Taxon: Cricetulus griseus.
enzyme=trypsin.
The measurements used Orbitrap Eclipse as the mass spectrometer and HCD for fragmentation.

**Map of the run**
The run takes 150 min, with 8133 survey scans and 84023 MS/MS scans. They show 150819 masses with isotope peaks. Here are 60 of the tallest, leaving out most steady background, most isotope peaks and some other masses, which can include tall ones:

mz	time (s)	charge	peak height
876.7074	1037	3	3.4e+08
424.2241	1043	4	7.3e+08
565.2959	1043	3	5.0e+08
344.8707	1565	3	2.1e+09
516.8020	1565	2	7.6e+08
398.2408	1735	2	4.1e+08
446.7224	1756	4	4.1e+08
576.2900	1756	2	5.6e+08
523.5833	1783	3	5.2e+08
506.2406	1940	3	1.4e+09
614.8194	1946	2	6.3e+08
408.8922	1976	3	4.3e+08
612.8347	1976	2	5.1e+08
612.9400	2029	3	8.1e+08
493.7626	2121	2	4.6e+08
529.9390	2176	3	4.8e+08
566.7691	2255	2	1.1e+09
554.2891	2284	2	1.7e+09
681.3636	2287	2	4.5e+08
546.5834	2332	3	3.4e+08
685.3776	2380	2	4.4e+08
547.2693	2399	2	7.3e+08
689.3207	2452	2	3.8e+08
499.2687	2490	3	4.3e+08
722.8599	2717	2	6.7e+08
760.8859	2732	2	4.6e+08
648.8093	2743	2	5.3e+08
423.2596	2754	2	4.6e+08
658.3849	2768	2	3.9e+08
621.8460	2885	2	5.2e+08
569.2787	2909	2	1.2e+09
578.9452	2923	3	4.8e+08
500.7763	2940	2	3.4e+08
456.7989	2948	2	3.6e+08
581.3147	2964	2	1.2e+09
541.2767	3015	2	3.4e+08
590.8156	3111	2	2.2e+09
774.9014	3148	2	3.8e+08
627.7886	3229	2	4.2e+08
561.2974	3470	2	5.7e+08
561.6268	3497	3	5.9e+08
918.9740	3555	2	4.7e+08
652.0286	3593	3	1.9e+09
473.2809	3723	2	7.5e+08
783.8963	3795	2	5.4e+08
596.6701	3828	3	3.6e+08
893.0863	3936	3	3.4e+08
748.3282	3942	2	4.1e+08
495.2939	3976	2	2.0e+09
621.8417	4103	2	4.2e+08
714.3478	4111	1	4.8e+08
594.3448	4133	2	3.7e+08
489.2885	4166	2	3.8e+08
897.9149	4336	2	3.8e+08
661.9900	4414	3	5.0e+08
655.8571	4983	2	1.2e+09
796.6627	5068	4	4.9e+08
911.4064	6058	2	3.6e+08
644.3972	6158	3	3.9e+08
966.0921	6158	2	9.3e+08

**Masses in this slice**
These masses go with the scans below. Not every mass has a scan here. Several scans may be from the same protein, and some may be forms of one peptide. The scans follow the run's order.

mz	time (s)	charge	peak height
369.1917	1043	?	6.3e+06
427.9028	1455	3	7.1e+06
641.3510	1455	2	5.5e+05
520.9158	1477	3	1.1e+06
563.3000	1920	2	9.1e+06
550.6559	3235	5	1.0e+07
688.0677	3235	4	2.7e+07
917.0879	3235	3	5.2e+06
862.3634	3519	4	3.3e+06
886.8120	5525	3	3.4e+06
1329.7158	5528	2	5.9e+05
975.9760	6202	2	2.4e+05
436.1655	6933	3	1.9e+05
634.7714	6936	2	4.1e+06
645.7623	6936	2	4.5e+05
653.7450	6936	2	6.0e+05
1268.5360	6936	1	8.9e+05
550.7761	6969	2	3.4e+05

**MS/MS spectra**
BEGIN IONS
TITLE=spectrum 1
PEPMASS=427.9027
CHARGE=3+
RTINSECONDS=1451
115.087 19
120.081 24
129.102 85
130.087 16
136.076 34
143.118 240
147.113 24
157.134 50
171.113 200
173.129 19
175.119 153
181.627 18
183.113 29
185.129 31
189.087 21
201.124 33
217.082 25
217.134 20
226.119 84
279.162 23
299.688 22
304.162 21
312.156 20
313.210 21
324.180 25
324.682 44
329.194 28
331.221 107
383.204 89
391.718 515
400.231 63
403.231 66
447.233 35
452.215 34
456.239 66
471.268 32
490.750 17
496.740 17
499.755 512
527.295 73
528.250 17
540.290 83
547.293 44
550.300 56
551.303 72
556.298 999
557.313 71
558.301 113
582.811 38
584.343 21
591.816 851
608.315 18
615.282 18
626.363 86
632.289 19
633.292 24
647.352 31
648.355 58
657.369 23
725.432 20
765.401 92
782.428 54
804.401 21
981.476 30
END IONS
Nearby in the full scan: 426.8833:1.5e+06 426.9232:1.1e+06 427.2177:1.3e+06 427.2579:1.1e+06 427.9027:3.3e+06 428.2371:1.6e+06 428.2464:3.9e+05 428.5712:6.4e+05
Fragment assignments: y9++ at 556.298; y10++ at 591.816; y6++ at 391.718; y8++ at 499.755; a2+ at 143.118; b2+ at 171.113; y1+ at 175.119; y2+ at 331.221; y6-NH3+ at 765.401; y6-NH3++ at 383.204; int. PQ at 226.119; y4-NH3+ at 540.290; y4+ at 557.313; y7++ at 456.239; y6+ at 782.428; int. AL-CO at 157.134; y9-H2O++ at 547.293; y10-H2O++ at 582.811; y7-H2O++ at 447.233; int. EPQP at 452.215; int. LS at 201.124; int. AL at 185.129; y8-NH3+ at 981.476; int. LS-H2O at 183.113; int. SE at 217.082; y4++ at 279.162; y2-H2O+ at 313.210; int. SE-CO at 189.087; int. LS-CO at 173.129; int. PQPER at 608.315; y8-H2O++ at 490.750
Peptide: VALSEPQPERR
Confidence: 99%
Source protein: Serrate RNA effector molecule homolog (Srrt, A0A8C2QCB9)
Likely also present: KEAESSPFVER, charge 3, m/z 426.88; its peaks: y2+ at 304.162; y3+ at 403.231; y4+ at 550.300; b6+ at 632.289; y5+ at 647.352

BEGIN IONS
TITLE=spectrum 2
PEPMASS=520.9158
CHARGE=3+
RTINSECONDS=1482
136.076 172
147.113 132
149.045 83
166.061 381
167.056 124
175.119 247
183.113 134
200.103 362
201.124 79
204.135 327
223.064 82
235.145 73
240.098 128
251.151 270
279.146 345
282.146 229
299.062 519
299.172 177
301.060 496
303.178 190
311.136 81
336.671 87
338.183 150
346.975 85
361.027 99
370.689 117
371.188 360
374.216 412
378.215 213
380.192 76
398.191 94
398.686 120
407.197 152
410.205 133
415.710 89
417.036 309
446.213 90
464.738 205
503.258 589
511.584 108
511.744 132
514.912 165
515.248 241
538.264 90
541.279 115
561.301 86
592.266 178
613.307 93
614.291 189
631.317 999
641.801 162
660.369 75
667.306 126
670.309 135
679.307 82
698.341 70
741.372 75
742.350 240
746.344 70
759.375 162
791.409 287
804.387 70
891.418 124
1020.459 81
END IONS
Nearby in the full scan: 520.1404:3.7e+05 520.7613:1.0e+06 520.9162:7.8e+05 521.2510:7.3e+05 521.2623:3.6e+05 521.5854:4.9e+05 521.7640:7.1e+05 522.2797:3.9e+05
Fragment assignments: b1+ at 166.061; b2+ at 279.146; y2+ at 204.135; a2+ at 251.151; p-H2O+++ iso1 at 515.248; b3+ at 378.215; y10++ at 592.266; Y immonium at 136.076; p-H2O+++ at 514.912; y11++ at 641.801; y1+ at 147.113; y8+ at 891.418; b4+ at 541.279; y8++ at 446.213; y6-NH3++ at 336.671; y5+ at 561.301; b11++ at 679.307; y9+ at 1020.459; y12++ at 698.341; y7+ at 804.387
Peptide: [Formyl]-HLVYESDQNKDGK
Confidence: 90%
Source protein: Calumenin (I79_003123, G3GZ90)

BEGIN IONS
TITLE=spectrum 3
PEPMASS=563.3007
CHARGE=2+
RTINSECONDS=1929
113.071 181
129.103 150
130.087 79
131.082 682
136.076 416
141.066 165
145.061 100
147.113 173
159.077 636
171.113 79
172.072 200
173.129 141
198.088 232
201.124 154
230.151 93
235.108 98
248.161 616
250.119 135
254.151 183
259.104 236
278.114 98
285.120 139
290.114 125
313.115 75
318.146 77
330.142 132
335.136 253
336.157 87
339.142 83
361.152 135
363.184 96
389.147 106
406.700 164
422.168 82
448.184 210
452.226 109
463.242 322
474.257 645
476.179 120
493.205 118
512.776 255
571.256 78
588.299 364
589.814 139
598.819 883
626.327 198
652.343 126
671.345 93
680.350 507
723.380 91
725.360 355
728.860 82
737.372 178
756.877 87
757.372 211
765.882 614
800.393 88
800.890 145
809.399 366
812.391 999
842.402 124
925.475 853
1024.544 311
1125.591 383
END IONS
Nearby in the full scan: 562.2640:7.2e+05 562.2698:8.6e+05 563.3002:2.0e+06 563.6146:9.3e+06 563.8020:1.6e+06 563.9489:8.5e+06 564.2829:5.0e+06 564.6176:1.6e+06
Fragment assignments: y5+ at 626.327; y6-H2O+ at 737.372; y7+ at 842.402; b2+ at 171.113
Peptide: VALSEPQPER
Confidence: 90%
Source protein: Serrate RNA effector molecule homolog (Srrt, A0A8C2QCB9)
Likely also present: ASGNYATVISHNPETK, charge 3, m/z 563.61; its peaks: y1+ at 147.113; b2+ at 159.077; y2+ at 248.161; b4+ at 330.142; y4+ at 474.257; b5+ at 493.205; y5+ at 588.299; y6+ at 725.360; y7+ at 812.391; y8+ at 925.475; y9+ at 1024.544; y10+ at 1125.591

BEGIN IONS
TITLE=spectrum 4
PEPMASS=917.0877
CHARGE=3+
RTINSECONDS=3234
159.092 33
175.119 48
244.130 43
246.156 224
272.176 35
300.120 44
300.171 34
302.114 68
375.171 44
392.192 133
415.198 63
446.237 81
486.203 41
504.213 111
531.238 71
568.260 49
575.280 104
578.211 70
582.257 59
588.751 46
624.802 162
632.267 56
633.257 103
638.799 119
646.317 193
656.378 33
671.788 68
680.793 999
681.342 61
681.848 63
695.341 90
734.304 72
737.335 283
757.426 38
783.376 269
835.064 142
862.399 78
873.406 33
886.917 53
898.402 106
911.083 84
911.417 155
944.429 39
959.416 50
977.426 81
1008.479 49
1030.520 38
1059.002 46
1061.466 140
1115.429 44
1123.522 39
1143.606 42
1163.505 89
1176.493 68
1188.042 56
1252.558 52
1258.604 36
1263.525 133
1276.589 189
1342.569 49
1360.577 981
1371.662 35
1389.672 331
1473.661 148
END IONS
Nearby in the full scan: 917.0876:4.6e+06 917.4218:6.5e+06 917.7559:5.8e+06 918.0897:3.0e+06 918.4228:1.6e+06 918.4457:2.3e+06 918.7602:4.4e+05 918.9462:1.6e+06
Fragment assignments: y12++ at 680.793; y12+ at 1360.577; b11+ at 1389.672; y13++ at 737.335; y7+ at 783.376; y2+ at 246.156; y6+ at 646.317; b10+ at 1276.589; p-NH3+++ at 911.417; y13+ at 1473.661; y21+++ at 835.064; y9+ at 1061.466; y7++ at 392.192; y11+ at 1263.525; b10++ at 638.799; b4+ at 504.213; y8+ at 898.402; y5+ at 575.280; b5+ at 633.257; b11++ at 695.341; b9+ at 1163.505; p-H2O+++ at 911.083; y4+ at 446.237; b8+ at 977.426; b7+ at 862.399; b6+ at 734.304; y9++ at 531.238; int. PSDYD at 578.211; int. DW at 302.114; y12-H2O++ at 671.788; y10+ at 1176.493; int. DWI at 415.198; b9++ at 582.257; y11++ at 632.267; y15++ at 886.917; b21++ at 1252.558; b8-H2O+ at 959.416; y17++ at 1008.479; y12-H2O+ at 1342.569; y1+ at 175.119; y18++ at 1059.002; y10++ at 588.751; b3+ at 375.171; int. PSD at 300.120; int. DK at 244.130; b4-H2O+ at 486.203; y16++ at 944.429; y19++ at 1123.522; int. WI-CO at 272.176; b11-H2O+ at 1371.662; int. WI at 300.171; y22+++ at 873.406; W immonium at 159.092
Peptide: MDKEETKDWILPSDYDHAEAEAR
Confidence: 99%
Source protein: Calumenin (I79_003123, G3GZ90)

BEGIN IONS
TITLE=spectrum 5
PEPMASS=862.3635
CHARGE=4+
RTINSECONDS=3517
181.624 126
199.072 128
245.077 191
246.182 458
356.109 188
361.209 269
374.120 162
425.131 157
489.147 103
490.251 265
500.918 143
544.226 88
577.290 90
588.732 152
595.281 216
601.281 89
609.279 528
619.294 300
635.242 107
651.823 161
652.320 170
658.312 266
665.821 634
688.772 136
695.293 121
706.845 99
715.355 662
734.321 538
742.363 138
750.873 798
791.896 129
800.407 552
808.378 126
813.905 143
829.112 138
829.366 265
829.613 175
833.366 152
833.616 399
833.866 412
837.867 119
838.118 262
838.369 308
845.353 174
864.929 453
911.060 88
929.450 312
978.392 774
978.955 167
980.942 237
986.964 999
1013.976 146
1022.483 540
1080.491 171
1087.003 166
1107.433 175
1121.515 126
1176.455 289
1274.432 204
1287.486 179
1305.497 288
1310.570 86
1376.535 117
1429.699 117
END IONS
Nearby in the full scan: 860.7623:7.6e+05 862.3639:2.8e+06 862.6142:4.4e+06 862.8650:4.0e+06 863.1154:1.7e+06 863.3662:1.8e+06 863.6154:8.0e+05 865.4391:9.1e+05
Fragment assignments: no ion series assigned
Peptide: not identified

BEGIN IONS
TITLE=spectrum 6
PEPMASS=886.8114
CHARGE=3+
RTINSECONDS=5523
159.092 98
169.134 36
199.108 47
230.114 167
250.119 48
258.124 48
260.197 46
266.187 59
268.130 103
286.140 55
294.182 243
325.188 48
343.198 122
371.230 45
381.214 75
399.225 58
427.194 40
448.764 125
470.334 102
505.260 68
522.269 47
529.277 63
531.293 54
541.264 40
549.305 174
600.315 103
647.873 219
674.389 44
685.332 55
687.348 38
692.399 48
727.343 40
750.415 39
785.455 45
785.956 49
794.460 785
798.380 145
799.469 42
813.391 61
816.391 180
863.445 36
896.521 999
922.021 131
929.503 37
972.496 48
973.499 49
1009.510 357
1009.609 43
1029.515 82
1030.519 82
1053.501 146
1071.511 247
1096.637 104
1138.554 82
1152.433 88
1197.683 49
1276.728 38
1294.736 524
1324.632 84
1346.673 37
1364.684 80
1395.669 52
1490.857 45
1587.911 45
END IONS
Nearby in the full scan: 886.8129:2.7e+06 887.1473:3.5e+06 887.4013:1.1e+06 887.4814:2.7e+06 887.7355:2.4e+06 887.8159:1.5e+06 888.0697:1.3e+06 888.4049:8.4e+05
Fragment assignments: y8+ at 896.521; y15++ at 794.460; y12+ at 1294.736; b10+ at 1071.511; int. PPV at 294.182; y12++ at 647.873; b7+ at 816.391; int. PGTPPV at 549.305; b2+ at 230.114; b10-H2O+ at 1053.501; b7-H2O+ at 798.380; y18++ at 922.021; y8++ at 448.764; b3+ at 343.198; y10+ at 1096.637; b5+ at 600.315; int. PTS-H2O at 268.130; y4+ at 470.334; W immonium at 159.092; b13+ at 1364.684; b4+ at 529.277; int. PTSL at 399.225; int. PTS at 286.140; y11+ at 1197.683; y15-H2O++ iso1 at 785.956; int. WA at 258.124; b3-H2O+ at 325.188; int. TP at 199.108; y2+ at 260.197; y15-H2O++ at 785.455; y14+ at 1490.857; y15+ at 1587.911; y9+ at 1009.609; y7+ at 799.469; int. PSQN at 427.194; b6+ at 687.348; y12-H2O+ at 1276.728; b13-H2O+ at 1346.673
Peptide: TQLWASEPGTPPVPTSLPSQNPILK
Confidence: 99%
Source protein: Serrate RNA effector molecule homolog (Srrt, A0A8C2QCB9)
Likely also present: SEQEEYEAEGIAWEPVQYFNNK, charge 3, m/z 887.40; its peaks: y4+ at 522.269; y5+ at 685.332; y6+ at 813.391; y8+ at 1009.510; y9+ at 1138.554; b10+ at 1152.433; y10+ at 1324.632; y11+ at 1395.669

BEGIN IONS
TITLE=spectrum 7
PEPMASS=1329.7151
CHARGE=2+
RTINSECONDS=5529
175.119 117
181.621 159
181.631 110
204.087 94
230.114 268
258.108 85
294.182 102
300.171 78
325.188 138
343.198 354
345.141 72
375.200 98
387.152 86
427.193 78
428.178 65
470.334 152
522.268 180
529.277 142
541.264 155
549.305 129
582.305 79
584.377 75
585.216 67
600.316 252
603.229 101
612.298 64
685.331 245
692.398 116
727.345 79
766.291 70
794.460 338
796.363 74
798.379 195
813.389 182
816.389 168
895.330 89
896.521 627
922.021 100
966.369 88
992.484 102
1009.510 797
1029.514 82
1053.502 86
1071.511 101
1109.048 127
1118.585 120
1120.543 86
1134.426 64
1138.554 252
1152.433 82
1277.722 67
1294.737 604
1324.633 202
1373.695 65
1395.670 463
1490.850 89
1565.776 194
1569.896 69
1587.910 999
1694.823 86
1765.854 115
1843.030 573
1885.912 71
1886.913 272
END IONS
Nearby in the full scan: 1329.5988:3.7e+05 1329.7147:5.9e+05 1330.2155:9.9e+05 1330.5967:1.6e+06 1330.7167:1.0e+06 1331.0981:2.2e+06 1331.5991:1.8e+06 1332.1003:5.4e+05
The same neutral mass as scan 6, at another charge and at about the same time. Shared peaks include that scan's b10+, y4+, y8+, y12+, y14+, y15+, y15++ and y18++.
Fragment assignments: y15+ at 1587.910; y8+ at 896.521; y12+ at 1294.737; y18+ at 1843.030; b3+ at 343.198; y15++ at 794.460; b2+ at 230.114; b5+ at 600.316; b7-H2O+ at 798.379; b7+ at 816.389; y4+ at 470.334; b4+ at 529.277; b3-H2O+ at 325.188; int. PGTPPV at 549.305; int. PPV at 294.182; b10+ at 1071.511; y18++ at 922.021; y14+ at 1490.850; b10-H2O+ at 1053.502; b5-H2O+ at 582.305; int. PSQN at 427.193; int. LW at 300.171; y5+ at 584.377; y15-H2O+ at 1569.896; y12-NH3+ at 1277.722
Peptide: TQLWASEPGTPPVPTSLPSQNPILK
Confidence: 90%
Source protein: Serrate RNA effector molecule homolog (Srrt, A0A8C2QCB9)
Likely also present: SEQEEYEAEGIAWEPVQYFNNK, charge 2, m/z 1330.60; its peaks: b3+ at 345.141; y3+ at 375.200; y4+ at 522.268; b5+ at 603.229; y5+ at 685.331; b6+ at 766.291; y6+ at 813.389; b7+ at 895.330; b8+ at 966.369; y8+ at 1009.510; y9+ at 1138.554; b10+ at 1152.433; y10+ at 1324.633; y11+ at 1395.670; y13+ at 1565.776; y14+ at 1694.823; y15+ at 1765.854

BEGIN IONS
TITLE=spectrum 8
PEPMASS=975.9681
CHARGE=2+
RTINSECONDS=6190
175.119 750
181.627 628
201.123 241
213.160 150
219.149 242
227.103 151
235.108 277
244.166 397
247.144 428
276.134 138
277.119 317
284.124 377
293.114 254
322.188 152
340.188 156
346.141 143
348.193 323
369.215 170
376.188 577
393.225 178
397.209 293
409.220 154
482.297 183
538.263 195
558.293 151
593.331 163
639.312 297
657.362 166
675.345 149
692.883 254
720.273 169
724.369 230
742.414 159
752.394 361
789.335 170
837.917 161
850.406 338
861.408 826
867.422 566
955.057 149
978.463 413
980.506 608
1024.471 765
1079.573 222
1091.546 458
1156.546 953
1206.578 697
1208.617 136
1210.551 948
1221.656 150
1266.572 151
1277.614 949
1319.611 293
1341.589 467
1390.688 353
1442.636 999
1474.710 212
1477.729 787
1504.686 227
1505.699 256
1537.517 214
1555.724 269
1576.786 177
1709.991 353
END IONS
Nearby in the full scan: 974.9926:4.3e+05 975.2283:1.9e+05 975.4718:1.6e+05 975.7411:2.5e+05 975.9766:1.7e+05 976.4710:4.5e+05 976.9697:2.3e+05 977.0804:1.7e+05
Fragment assignments: y7+ at 861.408; y1+ at 175.119; b3+ at 284.124; b4+ at 397.209; a4+ at 369.215
Peptide: GPELINM[Oxidation]YVGQSEENVR
Confidence: 90%
Source protein: Peroxisomal ATPase PEX6 (PEX6, A0A061IR73)
Likely also present: VFEVSLADLQNDEVAFR, charge 2, m/z 976.50; its peaks: b2+ at 247.144; y2+ at 322.188; b3+ at 376.188; y3+ at 393.225; y7+ at 850.406; y8+ at 978.463; y9+ at 1091.546; y10+ at 1206.578; y11+ at 1277.614; y12+ at 1390.688; y13+ at 1477.729

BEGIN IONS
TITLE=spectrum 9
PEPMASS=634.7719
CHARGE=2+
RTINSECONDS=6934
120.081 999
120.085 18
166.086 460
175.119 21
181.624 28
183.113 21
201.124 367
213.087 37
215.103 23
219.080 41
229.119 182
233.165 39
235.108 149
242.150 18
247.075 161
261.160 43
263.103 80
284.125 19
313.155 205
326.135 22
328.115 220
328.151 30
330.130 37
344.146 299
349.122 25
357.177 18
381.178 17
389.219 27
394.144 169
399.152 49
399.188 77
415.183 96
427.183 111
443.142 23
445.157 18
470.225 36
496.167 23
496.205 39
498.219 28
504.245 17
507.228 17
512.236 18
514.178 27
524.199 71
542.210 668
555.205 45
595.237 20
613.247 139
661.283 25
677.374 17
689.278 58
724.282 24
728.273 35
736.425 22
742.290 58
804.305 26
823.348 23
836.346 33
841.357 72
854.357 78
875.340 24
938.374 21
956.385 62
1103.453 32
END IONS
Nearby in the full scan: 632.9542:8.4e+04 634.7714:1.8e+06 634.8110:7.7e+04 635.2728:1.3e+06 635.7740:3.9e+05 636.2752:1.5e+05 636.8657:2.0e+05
Fragment assignments: F immonium at 120.081; int. PDDVD at 542.210; y1+ at 166.086; a2+ at 201.124; b3+ at 344.146; int. PDD at 328.115; y2+ at 313.155; b2+ at 229.119; int. DF-CO at 235.108; int. PDDV at 427.183; b4+ at 415.183; int. DF at 263.103; y7+ at 854.357; b8+ at 841.357; b9+ at 956.385; int. PDDVDF at 689.278; b7+ at 742.290; int. DAPD at 399.152; int. PD at 213.087; int. DDV at 330.130; y7-H2O+ at 836.346; b10+ at 1103.453; b7-H2O+ at 724.282; b8-H2O+ at 823.348; int. DV at 215.103; b3-H2O+ at 326.135; b9-H2O+ at 938.374; int. DAP at 284.125; int. DDVD at 445.157; b5+ at 512.236
Peptide: DLDAPDDVDFF
Confidence: 99%
Source protein: Serrate RNA effector molecule homolog (Srrt, A0A8C2QCB9)

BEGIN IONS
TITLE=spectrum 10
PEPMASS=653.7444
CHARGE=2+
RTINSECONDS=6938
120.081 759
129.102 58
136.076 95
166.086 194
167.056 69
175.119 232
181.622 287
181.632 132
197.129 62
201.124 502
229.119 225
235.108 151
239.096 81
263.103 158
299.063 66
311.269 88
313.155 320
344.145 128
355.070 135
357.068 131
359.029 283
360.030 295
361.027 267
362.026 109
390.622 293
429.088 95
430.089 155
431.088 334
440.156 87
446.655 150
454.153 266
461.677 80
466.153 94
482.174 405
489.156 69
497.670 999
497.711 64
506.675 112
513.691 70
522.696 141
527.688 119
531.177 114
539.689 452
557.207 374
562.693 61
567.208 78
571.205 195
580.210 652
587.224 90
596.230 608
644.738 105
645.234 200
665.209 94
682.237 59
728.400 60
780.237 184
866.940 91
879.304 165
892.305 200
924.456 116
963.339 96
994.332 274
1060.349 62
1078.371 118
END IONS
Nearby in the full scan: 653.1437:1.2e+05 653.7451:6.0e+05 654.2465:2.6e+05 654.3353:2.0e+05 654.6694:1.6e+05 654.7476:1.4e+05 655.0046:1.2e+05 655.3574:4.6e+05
Against scan 9, this peptide measures about 37.95 Da heavier. Recurring here: that scan's b2+, b3+, y1+ and y2+. Moved by the same mass: that scan's b7+ to 780.237, b8+ to 879.304, b9+ to 994.332, y7+ to 892.305.
Fragment assignments: F immonium at 120.081; a2+ at 201.124; y2+ at 313.155; b9+ at 994.332; b2+ at 229.119; p-NH3++ at 645.234; y7+ at 892.305; y1+ at 166.086; b7+ at 780.237; b8+ at 879.304; b3+ at 344.145; y9+ at 1078.371; p-H2O++ at 644.738; y8+ at 963.339; b6+ at 665.209; y9-H2O+ at 1060.349
Peptide: DLDAPDDVDFF plus a calcium ion in place of two protons (+37.947 Da), site not determined
Confidence: 90%
Source protein: Serrate RNA effector molecule homolog (Srrt, A0A8C2QCB9)

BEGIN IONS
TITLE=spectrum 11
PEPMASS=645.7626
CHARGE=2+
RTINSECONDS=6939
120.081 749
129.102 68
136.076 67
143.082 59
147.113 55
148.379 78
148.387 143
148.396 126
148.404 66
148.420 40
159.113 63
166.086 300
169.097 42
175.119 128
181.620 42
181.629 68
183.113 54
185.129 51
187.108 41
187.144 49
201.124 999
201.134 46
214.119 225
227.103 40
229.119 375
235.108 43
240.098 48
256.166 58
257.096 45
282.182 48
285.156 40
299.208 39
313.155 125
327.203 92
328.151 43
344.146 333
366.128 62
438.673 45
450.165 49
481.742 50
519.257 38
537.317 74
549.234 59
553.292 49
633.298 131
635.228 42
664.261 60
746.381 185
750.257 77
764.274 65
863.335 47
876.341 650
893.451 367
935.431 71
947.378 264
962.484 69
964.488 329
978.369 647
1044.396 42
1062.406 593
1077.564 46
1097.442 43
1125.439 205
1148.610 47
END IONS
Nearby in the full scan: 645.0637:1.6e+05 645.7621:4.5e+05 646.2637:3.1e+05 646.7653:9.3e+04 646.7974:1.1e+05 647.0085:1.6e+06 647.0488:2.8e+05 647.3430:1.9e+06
Fragment assignments: no ion series assigned
Peptide: no reliable match

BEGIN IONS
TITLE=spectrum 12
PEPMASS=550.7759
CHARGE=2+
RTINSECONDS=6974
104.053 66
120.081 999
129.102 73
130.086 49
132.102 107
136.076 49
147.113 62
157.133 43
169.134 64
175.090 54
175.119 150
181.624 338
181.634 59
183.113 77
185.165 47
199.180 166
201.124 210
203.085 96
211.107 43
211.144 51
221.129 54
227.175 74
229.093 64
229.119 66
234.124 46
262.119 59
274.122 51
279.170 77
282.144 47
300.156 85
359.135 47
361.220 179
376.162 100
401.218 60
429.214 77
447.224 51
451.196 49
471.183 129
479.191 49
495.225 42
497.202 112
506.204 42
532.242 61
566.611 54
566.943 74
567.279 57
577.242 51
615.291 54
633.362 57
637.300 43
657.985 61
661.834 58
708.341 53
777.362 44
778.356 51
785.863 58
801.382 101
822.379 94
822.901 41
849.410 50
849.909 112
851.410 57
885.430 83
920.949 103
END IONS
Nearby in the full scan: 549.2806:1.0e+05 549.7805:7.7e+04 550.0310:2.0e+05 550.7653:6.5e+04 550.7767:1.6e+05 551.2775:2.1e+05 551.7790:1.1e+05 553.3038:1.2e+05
Fragment assignments: F immonium at 120.081; a2+ at 201.124; y1+ at 132.102; int. FNN at 376.162; b7+ at 822.379; b3+ at 300.156; b4-H2O+ at 429.214; y2+ at 279.170; b2+ at 229.119; b6+ at 708.341; b4+ at 447.224; b3-H2O+ at 282.144; b2-H2O+ at 211.107; y5-NH3+ at 637.300
Peptide: EVAFFNNFL
Confidence: 99%
Source protein: Serrate RNA effector molecule homolog (Srrt, A0A8C2QCB9)

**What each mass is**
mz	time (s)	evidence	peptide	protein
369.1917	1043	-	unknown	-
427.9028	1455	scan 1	VALSEPQPERR	Srrt
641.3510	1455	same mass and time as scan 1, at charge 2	VALSEPQPERR	Srrt
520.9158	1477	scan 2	[Formyl]-HLVYESDQNKDGK	Calumenin (G3GZ90)
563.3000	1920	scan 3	VALSEPQPER	Srrt
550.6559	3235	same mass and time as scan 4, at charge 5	MDKEETKDWILPSDYDHAEAEAR	Calumenin (G3GZ90)
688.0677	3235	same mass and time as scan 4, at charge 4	MDKEETKDWILPSDYDHAEAEAR	Calumenin (G3GZ90)
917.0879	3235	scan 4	MDKEETKDWILPSDYDHAEAEAR	Calumenin (G3GZ90)
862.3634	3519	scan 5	unknown	-
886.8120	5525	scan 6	TQLWASEPGTPPVPTSLPSQNPILK	Srrt
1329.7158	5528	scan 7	TQLWASEPGTPPVPTSLPSQNPILK	Srrt
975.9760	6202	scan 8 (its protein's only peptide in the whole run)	GPELINM[Oxidation]YVGQSEENVR	PEX6 (rests on one peptide)
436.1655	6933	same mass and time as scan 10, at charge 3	DLDAPDDVDFF with a calcium ion in place of two protons (+37.947 Da); the site is not settled	Srrt
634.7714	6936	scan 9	DLDAPDDVDFF	Srrt
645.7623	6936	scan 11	unknown	-
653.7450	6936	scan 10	DLDAPDDVDFF, carrying a calcium ion in place of two protons (+37.947 Da) at an undetermined site	Srrt
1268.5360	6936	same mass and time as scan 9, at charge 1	DLDAPDDVDFF	Srrt
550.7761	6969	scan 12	EVAFFNNFL	Srrt

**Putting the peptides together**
- Scans 1, 3, 6, 7, 9, 10 and 12: 5 peptides of Serrate RNA effector molecule homolog (Srrt, A0A8C2QCB9). These scans cover residues 451-461, 536-560, 747-755 and 869-879 of its 879 residues.
- Scans 2 and 4: 2 peptides of Calumenin (I79_003123, G3GZ90). These scans cover residues 697-732 of its 763 residues.